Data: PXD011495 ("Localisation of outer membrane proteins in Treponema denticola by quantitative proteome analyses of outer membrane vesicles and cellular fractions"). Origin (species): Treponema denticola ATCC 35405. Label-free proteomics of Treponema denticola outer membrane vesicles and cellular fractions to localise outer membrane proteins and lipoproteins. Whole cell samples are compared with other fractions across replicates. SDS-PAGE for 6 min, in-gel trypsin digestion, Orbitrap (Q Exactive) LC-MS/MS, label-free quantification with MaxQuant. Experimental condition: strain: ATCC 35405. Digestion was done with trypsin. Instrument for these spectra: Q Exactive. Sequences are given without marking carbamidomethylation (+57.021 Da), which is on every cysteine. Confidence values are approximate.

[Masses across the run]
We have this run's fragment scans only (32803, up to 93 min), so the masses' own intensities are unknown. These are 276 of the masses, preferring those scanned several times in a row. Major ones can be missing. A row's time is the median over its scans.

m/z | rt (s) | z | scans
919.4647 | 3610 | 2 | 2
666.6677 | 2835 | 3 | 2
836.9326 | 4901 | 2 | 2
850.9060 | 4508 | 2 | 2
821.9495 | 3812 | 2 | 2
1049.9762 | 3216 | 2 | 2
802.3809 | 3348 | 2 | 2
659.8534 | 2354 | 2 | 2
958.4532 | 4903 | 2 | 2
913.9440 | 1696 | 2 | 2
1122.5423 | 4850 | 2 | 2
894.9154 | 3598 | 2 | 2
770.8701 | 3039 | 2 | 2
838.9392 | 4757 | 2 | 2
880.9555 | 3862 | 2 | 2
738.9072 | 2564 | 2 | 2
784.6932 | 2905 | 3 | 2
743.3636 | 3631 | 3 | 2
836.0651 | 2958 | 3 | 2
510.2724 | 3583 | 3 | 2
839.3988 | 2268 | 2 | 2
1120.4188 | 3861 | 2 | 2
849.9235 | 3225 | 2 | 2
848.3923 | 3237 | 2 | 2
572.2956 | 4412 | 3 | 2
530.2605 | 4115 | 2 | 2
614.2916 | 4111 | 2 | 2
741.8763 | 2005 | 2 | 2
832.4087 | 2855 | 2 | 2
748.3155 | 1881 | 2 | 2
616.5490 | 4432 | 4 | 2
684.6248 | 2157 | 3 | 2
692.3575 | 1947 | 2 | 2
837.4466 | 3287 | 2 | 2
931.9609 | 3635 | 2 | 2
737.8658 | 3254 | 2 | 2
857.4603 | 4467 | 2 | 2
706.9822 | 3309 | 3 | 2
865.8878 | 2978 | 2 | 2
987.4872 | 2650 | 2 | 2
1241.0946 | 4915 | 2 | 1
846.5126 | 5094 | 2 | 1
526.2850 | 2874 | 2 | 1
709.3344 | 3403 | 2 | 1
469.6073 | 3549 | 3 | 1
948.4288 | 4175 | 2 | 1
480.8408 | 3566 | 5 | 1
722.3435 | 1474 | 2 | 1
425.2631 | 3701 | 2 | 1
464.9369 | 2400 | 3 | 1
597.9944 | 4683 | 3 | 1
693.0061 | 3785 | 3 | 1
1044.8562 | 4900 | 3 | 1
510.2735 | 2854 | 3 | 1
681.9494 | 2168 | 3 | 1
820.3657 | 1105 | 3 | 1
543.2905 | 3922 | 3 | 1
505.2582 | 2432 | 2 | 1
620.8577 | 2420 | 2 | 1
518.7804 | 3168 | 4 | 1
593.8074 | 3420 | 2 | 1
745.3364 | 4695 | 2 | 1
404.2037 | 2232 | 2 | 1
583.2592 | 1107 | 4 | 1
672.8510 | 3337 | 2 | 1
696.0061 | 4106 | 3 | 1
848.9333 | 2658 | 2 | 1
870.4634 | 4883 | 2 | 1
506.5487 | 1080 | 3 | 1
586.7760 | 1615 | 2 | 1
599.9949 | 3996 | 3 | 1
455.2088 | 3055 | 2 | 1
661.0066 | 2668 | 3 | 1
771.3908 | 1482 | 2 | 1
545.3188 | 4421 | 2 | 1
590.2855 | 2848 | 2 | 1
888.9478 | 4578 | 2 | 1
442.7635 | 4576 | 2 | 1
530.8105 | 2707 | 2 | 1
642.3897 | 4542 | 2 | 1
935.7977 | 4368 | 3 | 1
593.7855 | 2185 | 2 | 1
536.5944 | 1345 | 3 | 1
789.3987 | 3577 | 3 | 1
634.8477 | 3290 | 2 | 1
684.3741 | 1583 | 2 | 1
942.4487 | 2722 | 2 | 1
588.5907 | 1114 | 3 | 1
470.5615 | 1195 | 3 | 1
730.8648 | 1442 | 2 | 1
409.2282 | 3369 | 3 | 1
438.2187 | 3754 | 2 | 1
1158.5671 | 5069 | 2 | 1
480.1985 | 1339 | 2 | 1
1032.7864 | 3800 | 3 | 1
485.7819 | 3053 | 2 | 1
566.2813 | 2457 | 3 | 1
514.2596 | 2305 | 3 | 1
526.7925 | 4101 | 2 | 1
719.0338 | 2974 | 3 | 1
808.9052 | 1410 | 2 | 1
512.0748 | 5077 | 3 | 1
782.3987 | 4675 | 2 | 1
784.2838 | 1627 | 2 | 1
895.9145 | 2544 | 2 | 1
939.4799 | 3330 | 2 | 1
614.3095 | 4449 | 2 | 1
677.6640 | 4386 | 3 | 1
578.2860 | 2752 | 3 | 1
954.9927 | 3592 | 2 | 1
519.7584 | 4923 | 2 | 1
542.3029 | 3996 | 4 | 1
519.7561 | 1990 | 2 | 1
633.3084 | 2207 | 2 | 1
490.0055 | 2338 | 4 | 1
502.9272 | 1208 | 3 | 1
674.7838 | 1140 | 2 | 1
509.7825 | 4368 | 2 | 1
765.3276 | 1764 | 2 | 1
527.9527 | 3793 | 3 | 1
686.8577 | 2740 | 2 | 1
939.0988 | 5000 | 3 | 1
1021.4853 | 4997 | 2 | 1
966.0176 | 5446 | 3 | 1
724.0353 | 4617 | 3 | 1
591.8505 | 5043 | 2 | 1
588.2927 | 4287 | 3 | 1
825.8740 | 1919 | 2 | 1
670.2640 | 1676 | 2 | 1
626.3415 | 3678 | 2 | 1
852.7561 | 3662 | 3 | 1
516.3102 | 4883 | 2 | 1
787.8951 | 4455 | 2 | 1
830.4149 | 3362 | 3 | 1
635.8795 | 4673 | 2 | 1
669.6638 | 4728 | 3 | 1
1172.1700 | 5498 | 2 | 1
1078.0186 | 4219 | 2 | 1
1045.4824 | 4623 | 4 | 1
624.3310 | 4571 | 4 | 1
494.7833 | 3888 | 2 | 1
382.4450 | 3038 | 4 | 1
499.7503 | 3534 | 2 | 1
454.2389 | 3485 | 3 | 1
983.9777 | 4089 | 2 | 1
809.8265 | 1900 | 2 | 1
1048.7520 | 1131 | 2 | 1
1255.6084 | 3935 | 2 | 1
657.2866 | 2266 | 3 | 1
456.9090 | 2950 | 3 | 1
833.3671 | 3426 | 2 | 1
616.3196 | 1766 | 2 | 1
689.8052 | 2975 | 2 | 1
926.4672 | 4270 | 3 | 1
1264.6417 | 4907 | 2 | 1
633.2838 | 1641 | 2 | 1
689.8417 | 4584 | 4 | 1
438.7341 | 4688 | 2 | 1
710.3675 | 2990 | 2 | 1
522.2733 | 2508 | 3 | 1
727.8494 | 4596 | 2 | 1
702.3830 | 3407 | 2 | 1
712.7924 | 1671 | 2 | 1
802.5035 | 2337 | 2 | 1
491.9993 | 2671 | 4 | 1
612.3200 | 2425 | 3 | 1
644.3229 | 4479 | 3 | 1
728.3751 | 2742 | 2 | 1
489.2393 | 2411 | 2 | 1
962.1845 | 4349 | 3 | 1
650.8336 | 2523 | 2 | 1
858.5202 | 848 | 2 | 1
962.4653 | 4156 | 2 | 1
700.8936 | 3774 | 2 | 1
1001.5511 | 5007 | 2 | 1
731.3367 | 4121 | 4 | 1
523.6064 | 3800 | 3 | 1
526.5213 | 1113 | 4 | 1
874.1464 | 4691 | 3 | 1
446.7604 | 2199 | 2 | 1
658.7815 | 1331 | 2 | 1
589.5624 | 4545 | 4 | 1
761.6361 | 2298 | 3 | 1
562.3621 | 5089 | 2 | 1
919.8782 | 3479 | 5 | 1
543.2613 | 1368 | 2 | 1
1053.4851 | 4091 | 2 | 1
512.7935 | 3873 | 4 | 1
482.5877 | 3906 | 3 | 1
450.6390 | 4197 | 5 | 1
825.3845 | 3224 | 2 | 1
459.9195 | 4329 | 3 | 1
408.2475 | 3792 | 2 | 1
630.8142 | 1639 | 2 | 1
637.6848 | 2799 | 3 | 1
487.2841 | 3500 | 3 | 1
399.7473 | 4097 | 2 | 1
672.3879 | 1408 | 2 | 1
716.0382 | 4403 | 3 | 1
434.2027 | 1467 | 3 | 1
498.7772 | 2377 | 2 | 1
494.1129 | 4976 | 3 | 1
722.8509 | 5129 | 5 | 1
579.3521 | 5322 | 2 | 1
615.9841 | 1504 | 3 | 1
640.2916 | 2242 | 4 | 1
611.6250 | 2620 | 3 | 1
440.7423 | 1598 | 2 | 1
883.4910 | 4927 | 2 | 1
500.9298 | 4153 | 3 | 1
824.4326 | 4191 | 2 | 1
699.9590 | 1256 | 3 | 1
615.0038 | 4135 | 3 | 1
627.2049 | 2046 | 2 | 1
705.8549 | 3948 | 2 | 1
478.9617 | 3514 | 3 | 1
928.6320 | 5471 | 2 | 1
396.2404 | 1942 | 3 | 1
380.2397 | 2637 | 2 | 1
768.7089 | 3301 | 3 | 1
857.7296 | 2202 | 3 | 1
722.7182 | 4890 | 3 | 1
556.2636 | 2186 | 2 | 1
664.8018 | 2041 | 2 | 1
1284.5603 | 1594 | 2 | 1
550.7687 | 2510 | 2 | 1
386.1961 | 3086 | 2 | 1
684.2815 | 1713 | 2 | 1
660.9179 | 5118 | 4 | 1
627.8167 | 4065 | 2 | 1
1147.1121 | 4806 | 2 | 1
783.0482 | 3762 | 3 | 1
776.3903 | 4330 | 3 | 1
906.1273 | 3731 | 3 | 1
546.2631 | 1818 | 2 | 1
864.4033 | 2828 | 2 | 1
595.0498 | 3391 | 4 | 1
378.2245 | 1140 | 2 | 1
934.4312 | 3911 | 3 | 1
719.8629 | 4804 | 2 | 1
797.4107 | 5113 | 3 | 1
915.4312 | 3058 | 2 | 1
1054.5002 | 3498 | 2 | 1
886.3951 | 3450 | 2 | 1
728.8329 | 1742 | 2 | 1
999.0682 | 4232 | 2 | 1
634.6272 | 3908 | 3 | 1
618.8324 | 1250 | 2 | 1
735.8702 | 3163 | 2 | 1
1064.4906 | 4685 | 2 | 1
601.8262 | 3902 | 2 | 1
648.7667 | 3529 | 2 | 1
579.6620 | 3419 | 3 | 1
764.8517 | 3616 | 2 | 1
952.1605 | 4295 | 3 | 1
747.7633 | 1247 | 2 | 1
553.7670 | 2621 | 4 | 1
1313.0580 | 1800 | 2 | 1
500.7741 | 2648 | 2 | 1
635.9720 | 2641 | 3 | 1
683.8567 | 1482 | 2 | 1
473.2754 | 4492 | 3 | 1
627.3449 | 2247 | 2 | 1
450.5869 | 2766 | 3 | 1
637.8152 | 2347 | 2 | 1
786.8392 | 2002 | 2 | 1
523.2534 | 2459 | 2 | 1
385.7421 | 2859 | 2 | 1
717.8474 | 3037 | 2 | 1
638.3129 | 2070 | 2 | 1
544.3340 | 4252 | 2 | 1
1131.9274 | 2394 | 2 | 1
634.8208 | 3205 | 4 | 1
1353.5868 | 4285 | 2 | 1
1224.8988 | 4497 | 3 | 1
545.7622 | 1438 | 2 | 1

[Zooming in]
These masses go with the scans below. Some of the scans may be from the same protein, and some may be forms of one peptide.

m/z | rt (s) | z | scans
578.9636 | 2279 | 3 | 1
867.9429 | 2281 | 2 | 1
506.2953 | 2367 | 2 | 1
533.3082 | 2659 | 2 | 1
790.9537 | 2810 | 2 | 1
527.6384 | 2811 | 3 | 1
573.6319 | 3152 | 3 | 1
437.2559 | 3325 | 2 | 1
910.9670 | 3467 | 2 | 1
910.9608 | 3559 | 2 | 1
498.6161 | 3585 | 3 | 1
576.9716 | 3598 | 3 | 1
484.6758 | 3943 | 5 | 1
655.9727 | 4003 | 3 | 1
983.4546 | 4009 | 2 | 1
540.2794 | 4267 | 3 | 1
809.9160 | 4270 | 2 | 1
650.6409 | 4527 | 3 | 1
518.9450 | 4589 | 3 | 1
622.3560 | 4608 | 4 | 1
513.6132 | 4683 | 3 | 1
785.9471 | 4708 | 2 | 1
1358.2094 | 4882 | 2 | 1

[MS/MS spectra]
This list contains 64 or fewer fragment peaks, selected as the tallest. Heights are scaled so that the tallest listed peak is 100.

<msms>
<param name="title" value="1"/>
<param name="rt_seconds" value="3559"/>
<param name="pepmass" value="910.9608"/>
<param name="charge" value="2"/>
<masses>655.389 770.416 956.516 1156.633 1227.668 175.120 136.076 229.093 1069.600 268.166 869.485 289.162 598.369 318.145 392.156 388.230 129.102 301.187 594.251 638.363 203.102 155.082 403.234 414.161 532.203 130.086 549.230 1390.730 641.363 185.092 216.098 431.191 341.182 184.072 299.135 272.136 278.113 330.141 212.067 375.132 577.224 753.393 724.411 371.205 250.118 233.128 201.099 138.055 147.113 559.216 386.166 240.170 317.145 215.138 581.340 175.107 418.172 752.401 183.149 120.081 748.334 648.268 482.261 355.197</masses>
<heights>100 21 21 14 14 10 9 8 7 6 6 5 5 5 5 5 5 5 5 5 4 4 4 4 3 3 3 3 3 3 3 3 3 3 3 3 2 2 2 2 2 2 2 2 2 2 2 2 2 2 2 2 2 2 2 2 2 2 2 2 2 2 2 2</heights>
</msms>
Leading candidate: TTNNYASISVN[+0.9840]GPIVNR, probability 99%
Matched peaks: [(136.08, "imm. Y"), (155.08, "int. GP"), (175.11, "a2"), (175.12, "y1"), (185.09, "b2-H2O"), (201.10, "int. NN-CO"), (203.10, "b2"), (216.10, "int. TN"), (229.09, "int. NN"), (250.12, "int. NY-CO"), (268.17, "int. GPI"), (272.14, "y2-NH3"), (278.11, "int. NY"), (289.16, "y2"), (299.14, "b3-H2O"), (317.15, "b3"), (330.14, "int. TNN"), (371.21, "y3-NH3"), (388.23, "y3"), (392.16, "int. NNY"), (414.16, "b4-NH3"), (431.19, "b4"), (577.22, "b5-NH3"), (581.34, "y5-NH3"), (594.25, "b5"), (598.37, "y5"), (638.36, "y6-NH3"), (648.27, "b6-NH3"), (655.39, "y6"), (753.39, "y7-NH3"), (770.42, "y7"), (869.49, "y8"), (956.52, "y9"), (1069.60, "y10"), (1156.63, "y11"), (1227.67, "y12"), (1390.73, "y13")]

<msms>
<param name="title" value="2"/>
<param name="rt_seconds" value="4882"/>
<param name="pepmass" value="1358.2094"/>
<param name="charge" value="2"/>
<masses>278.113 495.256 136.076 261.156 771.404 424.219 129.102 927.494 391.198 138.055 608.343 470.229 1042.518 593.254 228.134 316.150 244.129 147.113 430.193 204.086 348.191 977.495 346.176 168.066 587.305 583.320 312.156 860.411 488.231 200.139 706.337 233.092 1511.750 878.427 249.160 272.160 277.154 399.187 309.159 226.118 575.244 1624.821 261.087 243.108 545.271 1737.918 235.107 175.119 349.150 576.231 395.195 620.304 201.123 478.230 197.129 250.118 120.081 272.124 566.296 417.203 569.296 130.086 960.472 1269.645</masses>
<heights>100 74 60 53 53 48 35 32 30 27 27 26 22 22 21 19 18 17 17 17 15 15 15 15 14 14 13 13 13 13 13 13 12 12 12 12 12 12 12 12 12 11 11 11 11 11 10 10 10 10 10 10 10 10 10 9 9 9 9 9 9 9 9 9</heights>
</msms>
Leading candidate: YNISDITAVILNQNIDGVYIAYNK with an M+1 precursor, probability 99%
Matched peaks: [(129.10, "y1-H2O"), (130.09, "y1-NH3"), (136.08, "imm. Y"), (147.11, "y1"), (200.14, "int. NI-CO"), (201.12, "int. IS"), (228.13, "int. NI"), (235.11, "int. AY"), (243.11, "int. NQ"), (244.13, "y2-NH3"), (249.16, "int. YI-CO"), (250.12, "a2"), (261.09, "b2-NH3"), (261.16, "y2"), (272.12, "int. DGV"), (272.16, "int. TAV"), (277.15, "int. YI"), (278.11, "b2"), (316.15, "int. ISD"), (348.19, "int. YIA"), (349.15, "int. AYN"), (391.20, "b3"), (424.22, "y3"), (430.19, "int. NISD"), (478.23, "b4"), (495.26, "y4"), (575.24, "b5-H2O"), (576.23, "b5-NH3"), (593.25, "b5"), (608.34, "y5"), (706.34, "b6"), (771.40, "y6"), (860.41, "b8-H2O"), (878.43, "b8"), (927.49, "y8"), (960.47, "b9-NH3"), (977.50, "b9"), (1042.52, "y9"), (1269.65, "y11"), (1511.75, "y13"), (1624.82, "y14"), (1737.92, "y15")]

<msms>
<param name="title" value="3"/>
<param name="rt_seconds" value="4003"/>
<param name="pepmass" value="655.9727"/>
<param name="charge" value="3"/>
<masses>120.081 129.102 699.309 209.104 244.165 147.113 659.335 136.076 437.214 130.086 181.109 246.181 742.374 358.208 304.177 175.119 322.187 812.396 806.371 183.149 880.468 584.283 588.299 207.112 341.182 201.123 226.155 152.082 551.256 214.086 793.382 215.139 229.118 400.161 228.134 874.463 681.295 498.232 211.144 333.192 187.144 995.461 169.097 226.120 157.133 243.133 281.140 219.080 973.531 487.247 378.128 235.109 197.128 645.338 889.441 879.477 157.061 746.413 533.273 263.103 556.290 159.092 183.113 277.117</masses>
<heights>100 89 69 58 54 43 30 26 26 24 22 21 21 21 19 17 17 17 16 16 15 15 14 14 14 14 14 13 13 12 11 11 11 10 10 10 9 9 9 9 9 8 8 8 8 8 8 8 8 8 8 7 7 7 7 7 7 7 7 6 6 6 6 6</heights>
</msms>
Leading candidate: HAIDFDLNSFM[+15.9949]ATENPK, probability 99%
Matched peaks: [(120.08, "imm. F"), (129.10, "y1-H2O"), (130.09, "y1-NH3"), (147.11, "y1"), (181.11, "a2"), (201.12, "int. ID-CO"), (207.11, "int. SF-CO"), (209.10, "b2"), (219.08, "int. M[+15.9949]A"), (226.16, "y2-H2O"), (228.13, "int. LN"), (229.12, "int. ID"), (235.11, "int. SF"), (244.17, "y2"), (263.10, "int. DF"), (304.18, "b3-H2O"), (322.19, "b3"), (341.18, "y3-NH3"), (358.21, "y3"), (378.13, "int. DFD"), (437.21, "b4"), (487.25, "y4"), (498.23, "b9-H2O++"), (556.29, "a5"), (584.28, "b5"), (588.30, "y5"), (659.34, "y6"), (681.30, "b6-H2O"), (699.31, "b6"), (742.37, "y7-CH4SO"), (806.37, "y7"), (812.40, "b7"), (889.44, "y8-CH4SO"), (995.46, "b9-H2O")]

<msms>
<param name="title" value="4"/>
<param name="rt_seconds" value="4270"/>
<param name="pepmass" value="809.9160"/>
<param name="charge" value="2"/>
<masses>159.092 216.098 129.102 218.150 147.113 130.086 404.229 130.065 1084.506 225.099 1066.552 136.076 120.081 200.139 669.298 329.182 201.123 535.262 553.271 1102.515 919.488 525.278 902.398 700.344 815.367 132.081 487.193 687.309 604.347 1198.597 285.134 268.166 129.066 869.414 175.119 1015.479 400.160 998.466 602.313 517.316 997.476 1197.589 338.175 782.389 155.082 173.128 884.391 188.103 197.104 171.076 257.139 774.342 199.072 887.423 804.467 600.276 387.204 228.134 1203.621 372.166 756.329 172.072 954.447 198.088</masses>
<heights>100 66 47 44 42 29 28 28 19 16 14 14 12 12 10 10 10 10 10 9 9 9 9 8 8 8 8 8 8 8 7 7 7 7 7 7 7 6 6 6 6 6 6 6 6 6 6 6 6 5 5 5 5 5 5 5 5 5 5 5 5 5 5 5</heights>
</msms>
Leading candidate: TNLSHFDSLSLWAK, probability 99%
Matched peaks: [(120.08, "imm. F"), (129.10, "y1-H2O"), (130.09, "y1-NH3"), (147.11, "y1"), (159.09, "imm. W"), (188.10, "a2"), (197.10, "int. SH-CO"), (198.09, "b2-H2O"), (199.07, "b2-NH3"), (200.14, "y2-H2O"), (201.12, "y2-NH3"), (216.10, "b2"), (218.15, "y2"), (225.10, "int. SH"), (228.13, "int. NL"), (257.14, "int. HF-CO"), (285.13, "int. HF"), (329.18, "b3"), (372.17, "int. SHF"), (387.20, "y3-NH3"), (400.16, "int. HFD"), (404.23, "y3"), (487.19, "int. SHFD"), (517.32, "y4"), (525.28, "y9-NH3++"), (535.26, "b5-H2O"), (553.27, "b5"), (602.31, "y10++"), (604.35, "y5"), (700.34, "b6"), (804.47, "y7"), (815.37, "b7"), (884.39, "b8-H2O"), (902.40, "b8"), (919.49, "y8"), (997.48, "b9-H2O"), (998.47, "b9-NH3"), (1015.48, "b9"), (1066.55, "y9"), (1084.51, "b10-H2O"), (1102.52, "b10"), (1197.59, "b11-H2O"), (1198.60, "b11-H2O isotope"), (1203.62, "y10")]

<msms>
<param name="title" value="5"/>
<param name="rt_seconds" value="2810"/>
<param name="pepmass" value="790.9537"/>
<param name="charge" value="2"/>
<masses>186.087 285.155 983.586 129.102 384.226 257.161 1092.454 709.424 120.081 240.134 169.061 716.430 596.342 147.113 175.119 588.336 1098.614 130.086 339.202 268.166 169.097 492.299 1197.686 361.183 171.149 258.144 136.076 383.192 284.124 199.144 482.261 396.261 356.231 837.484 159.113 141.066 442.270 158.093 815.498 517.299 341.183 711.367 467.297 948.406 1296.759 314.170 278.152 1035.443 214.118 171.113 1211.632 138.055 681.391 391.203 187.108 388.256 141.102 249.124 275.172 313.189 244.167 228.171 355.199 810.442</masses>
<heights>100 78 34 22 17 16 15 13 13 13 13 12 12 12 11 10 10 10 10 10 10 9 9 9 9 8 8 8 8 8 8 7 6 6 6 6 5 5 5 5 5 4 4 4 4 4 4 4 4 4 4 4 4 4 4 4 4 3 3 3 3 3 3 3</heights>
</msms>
Leading candidate: ANVVVDPAVKAEIQK, probability 99%
Matched peaks: [(129.10, "y1-H2O"), (130.09, "y1-NH3"), (141.10, "int. PA-CO"), (147.11, "y1"), (158.09, "a2"), (169.06, "b2-NH3"), (169.10, "int. PA"), (171.11, "int. AV"), (171.15, "int. VV-CO"), (186.09, "b2"), (199.14, "int. VV"), (214.12, "int. NV"), (228.17, "int. VK"), (257.16, "a3"), (258.14, "y2-NH3"), (268.17, "int. PAV"), (275.17, "y2"), (284.12, "int. DPA"), (285.16, "b3"), (313.19, "int. NVV"), (314.17, "int. VVD"), (356.23, "a4"), (383.19, "int. VDPA"), (384.23, "b4"), (388.26, "y3"), (396.26, "int. PAVK"), (442.27, "int. KAEI"), (467.30, "int. PAVKA"), (492.30, "y9++"), (517.30, "y4"), (588.34, "y5"), (596.34, "int. PAVKAE"), (716.43, "y6"), (815.50, "y7"), (983.59, "y9"), (1098.61, "y10"), (1197.69, "y11"), (1296.76, "y12")]

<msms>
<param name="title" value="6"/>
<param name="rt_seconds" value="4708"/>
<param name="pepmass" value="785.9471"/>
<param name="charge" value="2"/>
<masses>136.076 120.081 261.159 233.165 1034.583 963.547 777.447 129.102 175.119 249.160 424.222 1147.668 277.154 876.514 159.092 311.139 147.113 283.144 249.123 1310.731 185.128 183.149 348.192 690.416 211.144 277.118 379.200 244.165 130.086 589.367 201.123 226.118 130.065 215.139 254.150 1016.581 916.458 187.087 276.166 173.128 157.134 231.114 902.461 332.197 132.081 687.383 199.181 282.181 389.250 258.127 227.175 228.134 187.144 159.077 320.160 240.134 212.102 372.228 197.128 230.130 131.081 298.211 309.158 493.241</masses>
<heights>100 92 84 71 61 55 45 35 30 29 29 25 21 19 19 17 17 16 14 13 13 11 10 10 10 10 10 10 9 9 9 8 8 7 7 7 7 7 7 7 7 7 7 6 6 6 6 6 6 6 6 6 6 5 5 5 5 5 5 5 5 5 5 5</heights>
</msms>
Leading candidate: LFYLASVSTSILTR, probability 99%
Matched peaks: [(120.08, "imm. F"), (131.08, "int. AS-CO"), (136.08, "imm. Y"), (157.13, "int. LA-CO"), (159.08, "int. AS"), (173.13, "int. SI-CO"), (175.12, "y1"), (185.13, "int. LA"), (187.14, "int. LT-CO"), (197.13, "int. LT-H2O"), (199.18, "int. IL-CO"), (201.12, "int. SI"), (215.14, "int. LT"), (227.18, "int. IL"), (233.17, "a2"), (249.16, "int. YL-CO"), (261.16, "b2"), (276.17, "y2"), (277.15, "int. YL"), (283.14, "int. FY-CO"), (311.14, "int. FY"), (348.19, "int. YLA"), (372.23, "y3-NH3"), (389.25, "y3"), (424.22, "b3"), (589.37, "y5"), (690.42, "y6"), (777.45, "y7"), (876.51, "y8"), (963.55, "y9"), (1016.58, "y10-H2O"), (1034.58, "y10"), (1147.67, "y11"), (1310.73, "y12")]

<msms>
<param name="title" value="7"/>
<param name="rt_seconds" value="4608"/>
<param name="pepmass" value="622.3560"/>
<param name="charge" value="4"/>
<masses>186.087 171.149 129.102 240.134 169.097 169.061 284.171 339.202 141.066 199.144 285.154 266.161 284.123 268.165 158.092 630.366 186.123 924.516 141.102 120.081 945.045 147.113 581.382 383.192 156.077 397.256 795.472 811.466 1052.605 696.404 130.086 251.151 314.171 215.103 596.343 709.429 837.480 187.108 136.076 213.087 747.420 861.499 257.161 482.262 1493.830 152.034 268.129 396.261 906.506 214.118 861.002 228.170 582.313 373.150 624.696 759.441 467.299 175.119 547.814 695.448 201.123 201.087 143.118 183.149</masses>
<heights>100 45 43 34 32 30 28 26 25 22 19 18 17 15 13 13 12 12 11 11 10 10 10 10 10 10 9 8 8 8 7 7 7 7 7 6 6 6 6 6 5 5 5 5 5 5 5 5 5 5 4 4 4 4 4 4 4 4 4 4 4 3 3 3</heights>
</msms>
Compared with scan 5, the neutral mass is about 905.50 Da heavier. The peaks in common include scan 5's b2, b3 and y1. Moved by the same mass, divided by the ion's charge: scan 5's y5 to 1493.83 (y13 here), y9++ to 945.05 (y17++ here).
Leading candidate: ANVVVDPAVKAEIQKEVDALLHK, probability 99%
Matched peaks: [(129.10, "y1-H2O"), (130.09, "y1-NH3"), (141.10, "int. PA-CO"), (147.11, "y1"), (158.09, "a2"), (169.06, "b2-NH3"), (169.10, "int. PA"), (171.15, "int. VV-CO"), (186.09, "b2"), (186.12, "int. NV-CO"), (187.11, "int. VD-CO"), (199.14, "int. VV"), (201.09, "int. AE"), (213.09, "int. DP"), (214.12, "int. NV"), (215.10, "int. VD"), (228.17, "int. VK"), (251.15, "int. LH"), (257.16, "a3"), (266.16, "y2-H2O"), (268.13, "b3-NH3"), (268.17, "int. PAV"), (284.12, "int. DPA"), (284.17, "y2"), (285.15, "b3"), (314.17, "int. VVD"), (383.19, "int. VDPA"), (396.26, "int. PAVK"), (397.26, "y3"), (467.30, "int. PAVKA"), (581.38, "y5"), (596.34, "int. PAVKAE"), (630.37, "y17+++"), (696.40, "y6"), (747.42, "y13++"), (795.47, "y7"), (811.47, "y14++"), (861.00, "y15++"), (861.50, "y15++ isotope"), (906.51, "y8-H2O"), (924.52, "y8"), (945.05, "y17++"), (1052.61, "y9"), (1493.83, "y13")]

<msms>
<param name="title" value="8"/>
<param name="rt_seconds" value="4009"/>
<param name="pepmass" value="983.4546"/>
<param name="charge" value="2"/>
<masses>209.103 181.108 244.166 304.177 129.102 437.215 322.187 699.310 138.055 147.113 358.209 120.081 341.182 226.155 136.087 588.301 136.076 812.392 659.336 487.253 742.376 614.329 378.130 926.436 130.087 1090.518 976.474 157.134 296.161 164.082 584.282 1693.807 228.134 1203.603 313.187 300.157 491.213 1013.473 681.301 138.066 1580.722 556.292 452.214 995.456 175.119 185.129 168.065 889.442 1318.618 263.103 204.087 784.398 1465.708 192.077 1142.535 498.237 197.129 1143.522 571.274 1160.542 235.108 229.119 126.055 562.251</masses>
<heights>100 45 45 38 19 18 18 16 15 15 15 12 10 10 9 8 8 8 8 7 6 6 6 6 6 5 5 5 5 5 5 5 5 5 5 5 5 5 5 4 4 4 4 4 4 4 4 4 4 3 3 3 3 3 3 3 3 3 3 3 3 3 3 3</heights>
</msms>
The same neutral mass as scan 3, at another charge and at about the same time. The peaks in common include scan 3's b6, b7, y1, y2, y3, y4, y5 and y6.
Leading candidate: HAIDFDLNSFM[+15.9949]ATENPK, probability 99%
Matched peaks: [(120.08, "imm. F"), (129.10, "y1-H2O"), (130.09, "y1-NH3"), (147.11, "y1"), (157.13, "int. AI-CO"), (181.11, "a2"), (185.13, "int. AI"), (209.10, "b2"), (226.16, "y2-H2O"), (228.13, "int. LN"), (229.12, "int. ID"), (235.11, "int. SF"), (244.17, "y2"), (263.10, "int. DF"), (300.16, "int. AID"), (304.18, "b3-H2O"), (322.19, "b3"), (341.18, "y3-NH3"), (358.21, "y3"), (378.13, "int. DFD"), (437.22, "b4"), (487.25, "y4"), (491.21, "int. IDFD"), (498.24, "b9-H2O++"), (556.29, "a5"), (571.27, "y5-NH3"), (584.28, "b5"), (588.30, "y5"), (659.34, "y6"), (681.30, "b6-H2O"), (699.31, "b6"), (742.38, "y7-CH4SO"), (784.40, "a7"), (812.39, "b7"), (889.44, "y8-CH4SO"), (926.44, "b8"), (976.47, "y9-CH4SO"), (995.46, "b9-H2O"), (1013.47, "b9"), (1090.52, "y10-CH4SO"), (1142.54, "b10-H2O"), (1160.54, "b10"), (1203.60, "y11-CH4SO"), (1580.72, "y14-CH4SO"), (1693.81, "y15-CH4SO")]

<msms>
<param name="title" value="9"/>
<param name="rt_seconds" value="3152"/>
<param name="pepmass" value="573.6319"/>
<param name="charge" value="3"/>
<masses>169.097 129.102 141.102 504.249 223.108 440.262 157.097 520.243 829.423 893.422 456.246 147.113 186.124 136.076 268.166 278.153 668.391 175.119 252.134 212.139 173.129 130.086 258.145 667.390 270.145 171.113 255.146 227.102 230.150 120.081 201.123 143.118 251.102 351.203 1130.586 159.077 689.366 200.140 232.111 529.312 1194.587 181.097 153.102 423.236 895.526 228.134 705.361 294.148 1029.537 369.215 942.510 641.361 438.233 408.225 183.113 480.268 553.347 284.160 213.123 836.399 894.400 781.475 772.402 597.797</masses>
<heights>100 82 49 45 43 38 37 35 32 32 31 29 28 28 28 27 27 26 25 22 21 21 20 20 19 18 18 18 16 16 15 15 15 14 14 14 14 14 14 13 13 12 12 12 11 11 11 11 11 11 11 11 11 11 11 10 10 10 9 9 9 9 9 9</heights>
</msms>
Leading candidate: VGTPAVTSLGM[+15.9949]GKPEMK, probability 75% / VGTPAVTSLGMGKPEM[+15.9949]K, probability 25%
Matched peaks (best match): [(129.10, "a2"), (130.09, "y1-NH3"), (147.11, "y1"), (157.10, "b2"), (230.15, "a3"), (252.13, "int. TPA-H2O"), (258.15, "b3"), (268.17, "int. PAV"), (270.15, "int. TPA"), (278.15, "y2"), (369.22, "int. TPAV"), (408.23, "b5-H2O"), (456.25, "int. PAVTS"), (504.25, "y4"), (597.80, "y11++"), (689.37, "y6"), (772.40, "y7-CH4SO"), (829.42, "y8-CH4SO"), (836.40, "y7"), (893.42, "y8"), (942.51, "y9-CH4SO"), (1029.54, "y10-CH4SO"), (1130.59, "y11-CH4SO"), (1194.59, "y11")]

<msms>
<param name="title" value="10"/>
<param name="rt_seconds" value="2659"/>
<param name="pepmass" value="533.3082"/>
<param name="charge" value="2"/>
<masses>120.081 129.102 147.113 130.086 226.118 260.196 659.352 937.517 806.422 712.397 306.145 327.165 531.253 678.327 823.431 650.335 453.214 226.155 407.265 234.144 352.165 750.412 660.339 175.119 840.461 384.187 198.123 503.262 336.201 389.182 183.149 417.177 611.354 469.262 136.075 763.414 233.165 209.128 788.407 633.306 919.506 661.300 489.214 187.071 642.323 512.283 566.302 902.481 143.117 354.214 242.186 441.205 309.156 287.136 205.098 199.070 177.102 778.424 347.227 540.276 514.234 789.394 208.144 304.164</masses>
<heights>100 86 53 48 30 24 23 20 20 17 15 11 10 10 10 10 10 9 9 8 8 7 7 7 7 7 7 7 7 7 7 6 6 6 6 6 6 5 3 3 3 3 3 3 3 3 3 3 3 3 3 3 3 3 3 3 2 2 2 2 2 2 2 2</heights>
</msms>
Leading candidate: KPQTGFFLK, probability 99%
Matched peaks: [(120.08, "imm. F"), (129.10, "y1-H2O"), (130.09, "y1-NH3"), (147.11, "y1"), (177.10, "int. GF-CO"), (198.12, "int. PQ-CO"), (205.10, "int. GF"), (208.14, "b2-H2O"), (209.13, "b2-NH3"), (226.12, "int. PQ"), (226.16, "b2"), (242.19, "y2-H2O"), (260.20, "y2"), (287.14, "int. QTG"), (306.15, "int. TGF"), (309.16, "int. PQT-H2O"), (327.17, "int. PQT"), (336.20, "b3-H2O"), (352.17, "int. GFF"), (354.21, "b3"), (384.19, "int. PQTG"), (407.27, "y3"), (453.21, "int. TGFF"), (469.26, "y8++"), (512.28, "b5"), (531.25, "int. PQTGF"), (611.35, "y5"), (642.32, "b6-NH3"), (659.35, "b6"), (678.33, "int. PQTGFF"), (712.40, "y6"), (778.42, "a7"), (788.41, "b7-H2O"), (789.39, "b7-NH3"), (806.42, "b7"), (823.43, "y7-NH3"), (840.46, "y7"), (902.48, "b8-NH3"), (919.51, "b8"), (937.52, "y8")]

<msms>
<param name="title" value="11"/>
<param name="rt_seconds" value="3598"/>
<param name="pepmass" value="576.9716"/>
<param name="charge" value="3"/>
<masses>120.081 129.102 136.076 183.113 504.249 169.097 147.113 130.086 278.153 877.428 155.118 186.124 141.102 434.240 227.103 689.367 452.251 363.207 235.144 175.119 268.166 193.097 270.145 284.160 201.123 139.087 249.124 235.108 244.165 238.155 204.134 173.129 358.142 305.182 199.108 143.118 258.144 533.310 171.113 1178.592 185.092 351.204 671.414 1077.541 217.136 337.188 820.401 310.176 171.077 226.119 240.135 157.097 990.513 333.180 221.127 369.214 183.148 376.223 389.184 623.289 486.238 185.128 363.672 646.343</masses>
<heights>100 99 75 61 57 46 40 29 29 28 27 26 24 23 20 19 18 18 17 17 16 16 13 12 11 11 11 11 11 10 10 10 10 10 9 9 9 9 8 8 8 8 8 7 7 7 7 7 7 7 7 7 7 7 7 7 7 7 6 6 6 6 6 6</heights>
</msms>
Leading candidate: [+26.0157]-VGTPAVTSLGMGKPEMK, probability 85%
Matched peaks: [(129.10, "y1-H2O"), (130.09, "y1-NH3"), (147.11, "y1"), (155.12, "a2"), (183.11, "b2"), (240.14, "int. SLG-H2O"), (258.14, "int. SLG"), (268.17, "int. PAV"), (270.15, "int. TPA"), (278.15, "y2"), (284.16, "b3"), (358.14, "int. PEM"), (363.21, "b4-H2O"), (369.21, "int. TPAV"), (389.18, "y3-H2O"), (434.24, "b5-H2O"), (452.25, "b5"), (486.24, "y4-H2O"), (504.25, "y4"), (533.31, "b6-H2O"), (689.37, "y6"), (820.40, "y7"), (877.43, "y8"), (990.51, "y9"), (1077.54, "y10"), (1178.59, "y11")]

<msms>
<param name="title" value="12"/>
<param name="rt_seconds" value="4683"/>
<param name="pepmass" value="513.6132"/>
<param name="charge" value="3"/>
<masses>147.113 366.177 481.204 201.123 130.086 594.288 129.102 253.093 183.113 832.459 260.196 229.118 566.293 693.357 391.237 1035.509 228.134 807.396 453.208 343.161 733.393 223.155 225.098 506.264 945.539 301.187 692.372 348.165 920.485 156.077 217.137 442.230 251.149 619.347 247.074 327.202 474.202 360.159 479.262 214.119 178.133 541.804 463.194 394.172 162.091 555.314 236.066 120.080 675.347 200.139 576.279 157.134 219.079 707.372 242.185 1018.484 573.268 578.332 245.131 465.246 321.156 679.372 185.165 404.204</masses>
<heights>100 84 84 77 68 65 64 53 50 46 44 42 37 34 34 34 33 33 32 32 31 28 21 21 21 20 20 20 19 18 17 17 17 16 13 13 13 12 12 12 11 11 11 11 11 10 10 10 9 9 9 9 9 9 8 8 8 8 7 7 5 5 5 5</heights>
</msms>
Leading candidate: LDLDHIVNLDMLK, probability 99%
Matched peaks: [(129.10, "y1-H2O"), (130.09, "y1-NH3"), (147.11, "y1"), (200.14, "int. NL-CO"), (201.12, "a2"), (214.12, "int. VN"), (217.14, "int. ML-CO"), (219.08, "int. DM-CO"), (223.16, "int. HI-CO"), (225.10, "int. DH-CO"), (228.13, "int. NL"), (229.12, "b2"), (242.19, "y2-H2O"), (245.13, "int. ML"), (247.07, "int. DM"), (251.15, "int. HI"), (253.09, "int. DH"), (260.20, "y2"), (327.20, "int. IVN"), (343.16, "int. NLD"), (360.16, "int. LDM"), (366.18, "int. LDH"), (391.24, "y3"), (442.23, "int. VNLD"), (465.25, "int. DHIV"), (474.20, "int. NLDM"), (479.26, "int. LDHI"), (481.20, "int. DLDH"), (506.26, "y4"), (541.80, "y9++"), (566.29, "a5"), (576.28, "b5-H2O"), (594.29, "b5"), (619.35, "y5"), (679.37, "a6"), (707.37, "b6"), (733.39, "y6"), (832.46, "y7"), (920.49, "b8"), (945.54, "y8")]

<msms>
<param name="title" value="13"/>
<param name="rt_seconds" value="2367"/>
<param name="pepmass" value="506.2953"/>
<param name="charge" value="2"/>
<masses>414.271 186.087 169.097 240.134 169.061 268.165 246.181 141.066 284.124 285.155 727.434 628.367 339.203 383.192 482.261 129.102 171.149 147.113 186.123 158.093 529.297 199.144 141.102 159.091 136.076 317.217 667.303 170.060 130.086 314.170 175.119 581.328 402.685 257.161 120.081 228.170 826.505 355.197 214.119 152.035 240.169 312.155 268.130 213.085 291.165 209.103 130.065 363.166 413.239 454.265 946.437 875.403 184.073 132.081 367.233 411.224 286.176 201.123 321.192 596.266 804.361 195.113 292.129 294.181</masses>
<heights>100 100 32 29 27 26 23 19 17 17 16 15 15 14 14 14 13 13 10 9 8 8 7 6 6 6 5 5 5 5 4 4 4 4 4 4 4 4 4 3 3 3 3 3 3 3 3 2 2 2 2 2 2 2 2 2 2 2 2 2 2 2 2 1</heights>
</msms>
Relative to scan 5, the neutral mass is about 569.32 Da lighter. The peaks in common include that scan's b2, b3 and y1. Moved by the same mass: that scan's y7 to 246.18 (y2 here), y9 to 414.27 (y4 here), y10 to 529.30 (y5 here), y11 to 628.37 (y6 here), y12 to 727.43 (y7 here).
Leading candidate: ANVVVDPAVK, probability 99%
Matched peaks: [(129.10, "y1-H2O"), (130.09, "y1-NH3"), (141.10, "int. PA-CO"), (147.11, "y1"), (158.09, "a2"), (169.06, "b2-NH3"), (169.10, "int. PA"), (171.15, "int. VV-CO"), (186.09, "b2"), (186.12, "int. NV-CO"), (199.14, "int. VV"), (213.09, "int. DP"), (214.12, "int. NV"), (228.17, "y2-H2O"), (246.18, "y2"), (257.16, "a3"), (268.13, "b3-NH3"), (268.17, "int. PAV"), (284.12, "int. DPA"), (285.16, "b3"), (312.16, "int. VDP"), (314.17, "int. VVD"), (317.22, "y3"), (383.19, "int. VDPA"), (411.22, "int. VVDP"), (413.24, "int. VVVD"), (414.27, "y4"), (529.30, "y5"), (628.37, "y6"), (727.43, "y7"), (826.51, "y8")]

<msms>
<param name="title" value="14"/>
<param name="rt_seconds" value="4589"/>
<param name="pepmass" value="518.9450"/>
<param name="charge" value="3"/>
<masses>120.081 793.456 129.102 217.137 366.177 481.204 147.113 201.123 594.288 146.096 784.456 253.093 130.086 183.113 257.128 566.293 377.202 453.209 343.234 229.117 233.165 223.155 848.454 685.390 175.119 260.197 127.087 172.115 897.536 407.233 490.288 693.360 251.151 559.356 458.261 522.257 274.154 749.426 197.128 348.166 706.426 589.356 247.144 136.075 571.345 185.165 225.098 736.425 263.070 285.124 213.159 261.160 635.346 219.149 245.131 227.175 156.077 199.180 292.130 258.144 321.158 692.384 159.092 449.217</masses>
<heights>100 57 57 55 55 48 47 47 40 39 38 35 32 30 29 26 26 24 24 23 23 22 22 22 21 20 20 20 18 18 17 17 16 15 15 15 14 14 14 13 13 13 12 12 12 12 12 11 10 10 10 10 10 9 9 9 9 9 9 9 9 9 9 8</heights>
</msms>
Compared with scan 12, the neutral mass is about 16.00 Da heavier. Recurring here: that scan's b2, b5, y1 and y2. Moved by the same mass: that scan's y3 to 407.23, y4 to 522.26, y5 to 635.35, y7 to 848.45.
Leading candidate: LDLDHIVNLDM[+15.9949]LK, probability 99%
Matched peaks: [(129.10, "y1-H2O"), (130.09, "y1-NH3"), (147.11, "y1"), (201.12, "a2"), (229.12, "b2"), (260.20, "y2"), (343.23, "y3-CH4SO"), (366.18, "int. LDH"), (407.23, "y3"), (458.26, "y4-CH4SO"), (481.20, "int. DLDH"), (522.26, "y4"), (566.29, "b10-NH3++"), (571.35, "y5-CH4SO"), (594.29, "b5"), (635.35, "y5"), (685.39, "y6-CH4SO"), (784.46, "y7-CH4SO"), (848.45, "y7"), (897.54, "y8-CH4SO")]

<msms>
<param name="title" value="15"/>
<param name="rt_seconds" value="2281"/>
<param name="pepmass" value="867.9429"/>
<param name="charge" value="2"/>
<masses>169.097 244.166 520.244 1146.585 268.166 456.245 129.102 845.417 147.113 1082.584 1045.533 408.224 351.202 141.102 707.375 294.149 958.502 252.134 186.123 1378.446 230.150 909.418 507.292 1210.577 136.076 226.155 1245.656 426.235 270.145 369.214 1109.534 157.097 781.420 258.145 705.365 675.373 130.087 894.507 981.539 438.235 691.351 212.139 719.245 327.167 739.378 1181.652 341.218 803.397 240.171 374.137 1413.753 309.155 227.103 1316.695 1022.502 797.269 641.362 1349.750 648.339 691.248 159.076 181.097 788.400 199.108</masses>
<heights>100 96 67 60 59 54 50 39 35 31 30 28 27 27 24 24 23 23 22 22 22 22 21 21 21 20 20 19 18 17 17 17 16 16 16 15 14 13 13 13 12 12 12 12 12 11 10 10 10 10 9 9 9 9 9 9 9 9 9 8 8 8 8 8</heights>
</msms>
Leading candidate: VGTPAVTSLGM[+15.9949]GKPEM[+15.9949]K, probability 99%
Matched peaks: [(129.10, "a2"), (130.09, "y1-NH3"), (147.11, "y1"), (157.10, "b2"), (230.15, "a3"), (252.13, "int. TPA-H2O"), (258.15, "b3"), (268.17, "int. PAV"), (270.15, "int. TPA"), (294.15, "y2"), (327.17, "int. GTPA"), (369.21, "int. TPAV"), (374.14, "int. PEM[+15.9949]"), (408.22, "b5-H2O"), (426.24, "b5"), (456.25, "y4-CH4SO"), (507.29, "b6-H2O"), (520.24, "y4"), (641.36, "y6-CH4SO"), (648.34, "y5"), (705.37, "y6"), (707.38, "y14-CH4SO++"), (739.38, "y14++"), (788.40, "y7-CH4SO"), (845.42, "y8-CH4SO"), (909.42, "y8"), (958.50, "y9-CH4SO"), (1022.50, "y9"), (1045.53, "y10-CH4SO"), (1109.53, "y10"), (1146.59, "y11-CH4SO"), (1210.58, "y11"), (1245.66, "y12-CH4SO"), (1316.70, "y13-CH4SO")]

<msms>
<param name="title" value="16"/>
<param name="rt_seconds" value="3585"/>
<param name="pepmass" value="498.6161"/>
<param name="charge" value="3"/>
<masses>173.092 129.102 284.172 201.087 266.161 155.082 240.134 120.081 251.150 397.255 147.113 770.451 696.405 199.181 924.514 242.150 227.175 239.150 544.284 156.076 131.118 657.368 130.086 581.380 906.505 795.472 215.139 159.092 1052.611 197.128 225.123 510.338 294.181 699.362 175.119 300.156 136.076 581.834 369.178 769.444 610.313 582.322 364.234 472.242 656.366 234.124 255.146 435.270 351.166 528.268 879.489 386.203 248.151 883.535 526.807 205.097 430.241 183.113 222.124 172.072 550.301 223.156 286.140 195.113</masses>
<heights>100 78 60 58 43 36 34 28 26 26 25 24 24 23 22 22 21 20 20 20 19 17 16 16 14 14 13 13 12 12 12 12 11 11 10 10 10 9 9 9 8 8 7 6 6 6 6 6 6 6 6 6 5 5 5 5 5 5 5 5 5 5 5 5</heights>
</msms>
Relative to scan 7, the neutral mass is about 992.57 Da lighter. Recurring here: scan 7's y1, y2, y3, y5, y6, y7, y8 and y9.
Leading candidate: AEIQKEVDALLHK, probability 99%
Matched peaks: [(129.10, "y1-H2O"), (130.09, "y1-NH3"), (147.11, "y1"), (173.09, "a2"), (201.09, "b2"), (266.16, "y2-H2O"), (284.17, "y2"), (286.14, "int. VDA"), (300.16, "int. DAL"), (364.23, "int. LLH"), (386.20, "int. QKE"), (397.26, "y3"), (435.27, "int. ALLH"), (472.24, "int. KEVD"), (510.34, "y4"), (526.81, "y9++"), (581.38, "y5"), (581.83, "y10-H2O++"), (582.32, "y10-NH3++"), (696.41, "y6"), (699.36, "b6"), (795.47, "y7"), (906.51, "y8-H2O"), (924.51, "y8"), (1052.61, "y9")]

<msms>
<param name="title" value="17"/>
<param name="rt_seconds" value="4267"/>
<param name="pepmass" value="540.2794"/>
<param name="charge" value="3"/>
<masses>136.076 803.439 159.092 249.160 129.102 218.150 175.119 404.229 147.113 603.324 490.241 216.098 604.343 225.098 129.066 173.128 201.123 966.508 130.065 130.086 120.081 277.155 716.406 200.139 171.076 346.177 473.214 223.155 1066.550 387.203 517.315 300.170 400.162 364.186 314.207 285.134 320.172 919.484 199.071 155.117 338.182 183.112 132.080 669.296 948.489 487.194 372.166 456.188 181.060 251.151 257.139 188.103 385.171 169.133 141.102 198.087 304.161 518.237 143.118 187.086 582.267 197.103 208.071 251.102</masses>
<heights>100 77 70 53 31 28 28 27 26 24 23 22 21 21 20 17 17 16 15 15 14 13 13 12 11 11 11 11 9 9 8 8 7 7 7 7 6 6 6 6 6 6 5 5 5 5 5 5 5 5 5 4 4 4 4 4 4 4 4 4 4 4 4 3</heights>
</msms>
The same neutral mass as scan 4, in a different charge state and at about the same time. The peaks in common include scan 4's b2, y1, y2, y3, y4, y5, y8 and y9.
Leading candidate: TNLSHFDSLSLWAK, probability 99%
Matched peaks: [(120.08, "imm. F"), (129.10, "y1-H2O"), (130.09, "y1-NH3"), (147.11, "y1"), (159.09, "imm. W"), (188.10, "a2"), (198.09, "b2-H2O"), (199.07, "b2-NH3"), (200.14, "y2-H2O"), (201.12, "y2-NH3"), (216.10, "b2"), (218.15, "y2"), (314.21, "int. LSL"), (320.17, "int. LSH-H2O"), (338.18, "int. LSH"), (372.17, "int. SHF"), (387.20, "y3-NH3"), (400.16, "int. HFD"), (404.23, "y3"), (487.19, "int. SHFD"), (517.32, "y4"), (604.34, "y5"), (919.48, "y8"), (1066.55, "y9")]

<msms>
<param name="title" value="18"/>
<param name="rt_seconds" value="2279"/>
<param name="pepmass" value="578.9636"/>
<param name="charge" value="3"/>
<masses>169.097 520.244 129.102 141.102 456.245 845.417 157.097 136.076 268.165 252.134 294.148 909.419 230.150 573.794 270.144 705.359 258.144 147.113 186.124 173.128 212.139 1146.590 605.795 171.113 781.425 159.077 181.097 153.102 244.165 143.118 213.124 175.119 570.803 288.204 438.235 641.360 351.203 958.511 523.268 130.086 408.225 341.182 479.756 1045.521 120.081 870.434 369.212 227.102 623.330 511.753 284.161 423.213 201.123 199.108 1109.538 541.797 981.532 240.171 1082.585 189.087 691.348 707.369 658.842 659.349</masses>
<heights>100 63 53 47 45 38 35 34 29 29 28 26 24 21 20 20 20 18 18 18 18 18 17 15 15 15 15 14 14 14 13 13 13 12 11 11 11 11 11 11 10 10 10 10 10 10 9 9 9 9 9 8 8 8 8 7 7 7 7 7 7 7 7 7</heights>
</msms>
Same neutral mass as scan 15, in a different charge state and at about the same time. The peaks in common include scan 15's b2, b3, y1, y2, y4, y6, y8 and y10.
Leading candidate: VGTPAVTSLGM[+15.9949]GKPEM[+15.9949]K, probability 99%
Matched peaks: [(129.10, "a2"), (130.09, "y1-NH3"), (147.11, "y1"), (157.10, "b2"), (230.15, "a3"), (252.13, "int. TPA-H2O"), (258.14, "b3"), (268.17, "int. PAV"), (270.14, "int. TPA"), (294.15, "y2"), (369.21, "int. TPAV"), (408.23, "b5-H2O"), (456.25, "y4-CH4SO"), (479.76, "y9-CH4SO++"), (511.75, "y9++"), (520.24, "y4"), (573.79, "y11-CH4SO++"), (605.80, "y11++"), (641.36, "y6-CH4SO"), (705.36, "y6"), (845.42, "y8-CH4SO"), (909.42, "y8"), (1109.54, "y10"), (1146.59, "y11-CH4SO")]

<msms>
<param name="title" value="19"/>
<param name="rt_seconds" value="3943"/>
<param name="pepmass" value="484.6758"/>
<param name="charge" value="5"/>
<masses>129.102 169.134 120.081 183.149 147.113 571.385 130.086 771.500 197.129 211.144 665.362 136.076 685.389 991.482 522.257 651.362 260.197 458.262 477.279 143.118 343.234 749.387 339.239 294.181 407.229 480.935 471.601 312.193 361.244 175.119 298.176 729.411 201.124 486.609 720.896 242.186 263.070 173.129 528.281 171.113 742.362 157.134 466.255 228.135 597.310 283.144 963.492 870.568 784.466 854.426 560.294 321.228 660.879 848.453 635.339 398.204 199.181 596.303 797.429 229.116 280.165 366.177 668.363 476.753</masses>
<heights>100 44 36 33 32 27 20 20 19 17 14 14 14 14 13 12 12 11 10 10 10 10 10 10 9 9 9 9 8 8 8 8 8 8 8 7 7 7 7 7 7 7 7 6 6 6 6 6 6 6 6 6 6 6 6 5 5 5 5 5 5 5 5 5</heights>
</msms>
Leading candidate: KPIKPDGKLDLDHIVNLDM[+15.9949]LK with an M+1 precursor, probability 99%
Matched peaks: [(129.10, "y1-H2O"), (130.09, "y1-NH3"), (147.11, "y1"), (242.19, "y2-H2O"), (260.20, "y2"), (321.23, "b3-H2O"), (339.24, "b3"), (343.23, "y3-CH4SO"), (407.23, "y3"), (458.26, "y4-CH4SO"), (486.61, "b13+++"), (522.26, "y4"), (635.34, "y5"), (660.88, "b12++"), (685.39, "y6-CH4SO"), (720.90, "b13-NH3++"), (729.41, "b13++"), (749.39, "y6"), (848.45, "y7")]

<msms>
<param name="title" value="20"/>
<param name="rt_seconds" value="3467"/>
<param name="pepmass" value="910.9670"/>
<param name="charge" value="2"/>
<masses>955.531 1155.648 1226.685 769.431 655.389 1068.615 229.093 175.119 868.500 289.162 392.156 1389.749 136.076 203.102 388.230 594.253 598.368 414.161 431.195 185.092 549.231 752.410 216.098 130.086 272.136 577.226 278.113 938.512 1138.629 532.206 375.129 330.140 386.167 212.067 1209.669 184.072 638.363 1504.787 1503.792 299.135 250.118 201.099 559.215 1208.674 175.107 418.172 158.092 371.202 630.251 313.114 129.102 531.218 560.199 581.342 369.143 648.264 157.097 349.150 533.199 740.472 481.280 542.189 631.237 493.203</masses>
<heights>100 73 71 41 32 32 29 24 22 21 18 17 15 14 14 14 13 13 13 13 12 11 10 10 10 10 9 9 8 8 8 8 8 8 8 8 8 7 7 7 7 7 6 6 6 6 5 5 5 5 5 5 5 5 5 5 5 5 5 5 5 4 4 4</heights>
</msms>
Leading candidate: TTNNYASISVNGPIVNR with an M+1 precursor, probability 99%
Matched peaks: [(136.08, "imm. Y"), (158.09, "y1-NH3"), (175.11, "a2"), (175.12, "y1"), (185.09, "b2-H2O"), (201.10, "int. NN-CO"), (203.10, "b2"), (216.10, "int. TN"), (229.09, "int. NN"), (250.12, "int. NY-CO"), (272.14, "y2-NH3"), (278.11, "int. NY"), (289.16, "y2"), (299.14, "b3-H2O"), (330.14, "int. TNN"), (349.15, "int. NYA"), (371.20, "y3-NH3"), (388.23, "y3"), (392.16, "int. NNY"), (414.16, "b4-NH3"), (493.20, "int. TNNY"), (577.23, "b5-NH3"), (581.34, "y5-NH3"), (594.25, "b5"), (598.37, "y5"), (638.36, "y6-NH3"), (648.26, "b6-NH3"), (655.39, "y6"), (769.43, "y7"), (868.50, "y8"), (938.51, "y9-NH3"), (955.53, "y9"), (1068.62, "y10"), (1138.63, "y11-NH3"), (1155.65, "y11"), (1208.67, "y12-H2O"), (1209.67, "y12-NH3"), (1226.69, "y12"), (1389.75, "y13"), (1503.79, "y14"), (1504.79, "y14 isotope")]

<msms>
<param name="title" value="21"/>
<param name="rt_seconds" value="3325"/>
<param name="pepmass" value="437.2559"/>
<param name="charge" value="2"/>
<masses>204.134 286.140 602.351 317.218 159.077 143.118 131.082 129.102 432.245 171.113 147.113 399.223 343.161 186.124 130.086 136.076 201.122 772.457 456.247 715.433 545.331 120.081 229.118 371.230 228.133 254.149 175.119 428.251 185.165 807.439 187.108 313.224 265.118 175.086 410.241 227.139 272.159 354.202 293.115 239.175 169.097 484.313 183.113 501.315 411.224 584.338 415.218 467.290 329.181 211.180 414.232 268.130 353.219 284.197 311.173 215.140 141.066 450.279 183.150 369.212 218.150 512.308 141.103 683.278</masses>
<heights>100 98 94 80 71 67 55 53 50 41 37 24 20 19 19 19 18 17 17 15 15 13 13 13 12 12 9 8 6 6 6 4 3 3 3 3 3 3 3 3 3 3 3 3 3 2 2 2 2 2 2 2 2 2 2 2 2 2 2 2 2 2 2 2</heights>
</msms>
Leading candidate: TGLGIDLGK, probability 99%
Matched peaks: [(129.10, "y1-H2O"), (130.09, "y1-NH3"), (131.08, "a2"), (141.07, "b2-H2O"), (143.12, "int. GL-CO"), (147.11, "y1"), (159.08, "b2"), (171.11, "int. GL"), (186.12, "y2-H2O"), (187.11, "y2-NH3"), (201.12, "int. ID-CO"), (204.13, "y2"), (228.13, "int. GLG"), (229.12, "int. ID"), (254.15, "b3-H2O"), (272.16, "b3"), (284.20, "int. LGI"), (286.14, "int. GID"), (311.17, "b4-H2O"), (317.22, "y3"), (329.18, "b4"), (399.22, "int. LGID"), (414.23, "y4-H2O"), (415.22, "y4-NH3"), (428.25, "prec-H2O++"), (432.25, "y4"), (545.33, "y5"), (584.34, "y6-H2O"), (602.35, "y6"), (715.43, "y7"), (772.46, "y8")]

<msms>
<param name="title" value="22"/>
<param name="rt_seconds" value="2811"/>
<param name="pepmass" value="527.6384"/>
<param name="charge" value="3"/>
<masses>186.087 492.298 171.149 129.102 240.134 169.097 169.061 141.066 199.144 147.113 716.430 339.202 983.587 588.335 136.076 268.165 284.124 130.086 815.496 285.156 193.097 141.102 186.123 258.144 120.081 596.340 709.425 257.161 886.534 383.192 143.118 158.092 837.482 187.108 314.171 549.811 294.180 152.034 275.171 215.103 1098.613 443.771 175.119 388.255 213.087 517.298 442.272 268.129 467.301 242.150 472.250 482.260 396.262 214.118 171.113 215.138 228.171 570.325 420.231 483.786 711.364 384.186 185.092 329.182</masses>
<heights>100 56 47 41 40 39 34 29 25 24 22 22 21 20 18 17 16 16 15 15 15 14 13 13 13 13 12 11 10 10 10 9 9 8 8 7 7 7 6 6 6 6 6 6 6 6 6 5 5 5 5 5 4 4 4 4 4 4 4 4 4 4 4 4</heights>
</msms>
The same neutral mass as scan 5, at another charge and at about the same time. Shared peaks include scan 5's y3, y4, y5, y6, y7, y9, y9++ and y10.
Leading candidate: ANVVVDPAVKAEIQK, probability 99%
Matched peaks: [(129.10, "y1-H2O"), (130.09, "y1-NH3"), (141.10, "int. PA-CO"), (143.12, "int. AV-CO"), (147.11, "y1"), (158.09, "a2"), (169.06, "b2-NH3"), (169.10, "int. PA"), (171.11, "int. AV"), (171.15, "int. VV-CO"), (185.09, "int. DP-CO"), (186.09, "b2"), (186.12, "int. NV-CO"), (187.11, "int. VD-CO"), (199.14, "int. VV"), (213.09, "int. DP"), (214.12, "int. NV"), (215.10, "int. VD"), (228.17, "int. VK"), (242.15, "int. IQ"), (257.16, "a3"), (258.14, "y2-NH3"), (268.13, "b3-NH3"), (268.17, "int. PAV"), (275.17, "y2"), (284.12, "int. DPA"), (285.16, "b3"), (314.17, "int. VVD"), (329.18, "int. KAE"), (383.19, "int. VDPA"), (388.26, "y3"), (396.26, "int. PAVK"), (443.77, "y8++"), (467.30, "int. PAVKA"), (483.79, "y9-NH3++"), (492.30, "y9++"), (517.30, "y4"), (549.81, "y10++"), (570.33, "y5-H2O"), (588.34, "y5"), (596.34, "int. PAVKAE"), (716.43, "y6"), (815.50, "y7"), (886.53, "y8"), (983.59, "y9"), (1098.61, "y10")]

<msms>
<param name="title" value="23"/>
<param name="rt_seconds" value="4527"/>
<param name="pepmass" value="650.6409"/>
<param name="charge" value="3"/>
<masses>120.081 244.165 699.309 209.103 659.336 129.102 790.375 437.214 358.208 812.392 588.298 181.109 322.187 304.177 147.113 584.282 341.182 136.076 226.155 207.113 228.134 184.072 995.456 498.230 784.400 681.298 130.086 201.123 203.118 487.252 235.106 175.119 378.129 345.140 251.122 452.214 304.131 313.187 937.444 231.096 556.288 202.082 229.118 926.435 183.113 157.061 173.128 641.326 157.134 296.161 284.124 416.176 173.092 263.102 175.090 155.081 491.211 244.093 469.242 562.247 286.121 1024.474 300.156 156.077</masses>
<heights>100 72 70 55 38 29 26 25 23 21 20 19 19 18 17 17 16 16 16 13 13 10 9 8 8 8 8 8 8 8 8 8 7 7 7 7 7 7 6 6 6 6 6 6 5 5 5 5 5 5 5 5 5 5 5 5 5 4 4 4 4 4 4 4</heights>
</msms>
Relative to scan 8, this peptide measures about 15.99 Da lighter. Recurring here: scan 8's b7, b8, y1, y2, y3, y4, y5 and y6.
Leading candidate: HAIDFDLNSFMATENPK, probability 99%
Matched peaks: [(120.08, "imm. F"), (129.10, "y1-H2O"), (130.09, "y1-NH3"), (147.11, "y1"), (155.08, "int. AT-H2O"), (173.09, "int. AT"), (181.11, "a2"), (184.07, "int. NS-H2O"), (201.12, "int. ID-CO"), (202.08, "int. NS"), (207.11, "int. SF-CO"), (209.10, "b2"), (226.16, "y2-H2O"), (228.13, "int. LN"), (229.12, "int. ID"), (231.10, "int. TE"), (235.11, "int. SF"), (244.09, "int. EN"), (244.17, "y2"), (263.10, "int. DF"), (286.12, "int. MAT-H2O"), (300.16, "int. AID"), (304.13, "int. MAT"), (304.18, "b3-H2O"), (322.19, "b3"), (341.18, "y3-NH3"), (345.14, "int. TEN"), (358.21, "y3"), (378.13, "int. DFD"), (416.18, "int. ATEN"), (437.21, "b4"), (469.24, "y4-H2O"), (487.25, "y4"), (491.21, "int. IDFD"), (498.23, "b9-H2O++"), (556.29, "a5"), (584.28, "b5"), (588.30, "y5"), (641.33, "y6-H2O"), (659.34, "y6"), (681.30, "b6-H2O"), (699.31, "b6"), (784.40, "a7"), (790.38, "y7"), (812.39, "b7"), (926.44, "b8"), (937.44, "y8"), (995.46, "b9-H2O"), (1024.47, "y9")]

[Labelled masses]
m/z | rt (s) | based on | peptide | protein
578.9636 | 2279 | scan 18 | VGTPAVTSLGM[+15.9949]GKPEM[+15.9949]K | glyA
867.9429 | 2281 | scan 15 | VGTPAVTSLGM[+15.9949]GKPEM[+15.9949]K | glyA
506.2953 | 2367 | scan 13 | ANVVVDPAVK | glyA
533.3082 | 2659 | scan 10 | KPQTGFFLK | Uncharacterized protein (Q73N29)
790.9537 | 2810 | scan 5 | ANVVVDPAVKAEIQK | glyA
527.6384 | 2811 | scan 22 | ANVVVDPAVKAEIQK | glyA
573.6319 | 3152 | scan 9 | VGTPAVTSLGM[+15.9949]GKPEMK (site uncertain) | glyA
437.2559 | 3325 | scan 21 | TGLGIDLGK | Uncharacterized protein (Q73N29)
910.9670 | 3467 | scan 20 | TTNNYASISVNGPIVNR with an M+1 precursor | Uncharacterized protein (Q73N29)
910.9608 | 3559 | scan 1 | TTNNYASISVN[+0.9840]GPIVNR | Uncharacterized protein (Q73N29)
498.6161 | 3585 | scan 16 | AEIQKEVDALLHK | glyA
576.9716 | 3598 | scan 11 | [+26.0157]-VGTPAVTSLGMGKPEMK | glyA
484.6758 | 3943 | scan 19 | KPIKPDGKLDLDHIVNLDM[+15.9949]LK with an M+1 precursor | Uncharacterized protein (Q73N29)
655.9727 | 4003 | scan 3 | HAIDFDLNSFM[+15.9949]ATENPK | Uncharacterized protein (Q73N29)
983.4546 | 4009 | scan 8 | HAIDFDLNSFM[+15.9949]ATENPK | Uncharacterized protein (Q73N29)
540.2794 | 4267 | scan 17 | TNLSHFDSLSLWAK | Uncharacterized protein (Q73N29)
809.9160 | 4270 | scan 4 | TNLSHFDSLSLWAK | Uncharacterized protein (Q73N29)
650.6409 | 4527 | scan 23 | HAIDFDLNSFMATENPK | Uncharacterized protein (Q73N29)
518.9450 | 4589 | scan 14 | LDLDHIVNLDM[+15.9949]LK | Uncharacterized protein (Q73N29)
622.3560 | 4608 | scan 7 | ANVVVDPAVKAEIQKEVDALLHK | glyA
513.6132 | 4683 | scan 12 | LDLDHIVNLDMLK | Uncharacterized protein (Q73N29)
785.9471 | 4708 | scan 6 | LFYLASVSTSILTR | Uncharacterized protein (Q73N29)
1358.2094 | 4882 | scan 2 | YNISDITAVILNQNIDGVYIAYNK with an M+1 precursor | Uncharacterized protein (Q73N29)

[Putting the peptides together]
- Scans 1, 2, 3, 4, 6, 8, 10, 12, 14, 17, 19, 20, 21 and 23: 9 peptides of Uncharacterized protein (TDE_1327, Q73N29). These scans cover residues 29-37, 40-53, 76-96, 115-138, 198-245 and 249-257 of its 386 residues.
- Scans 5, 7, 9, 11, 13, 15, 16, 18 and 22: 5 peptides of Serine hydroxymethyltransferase (glyA, Q73JA7). These scans cover residues 425-441 and 467-489 of its 506 residues.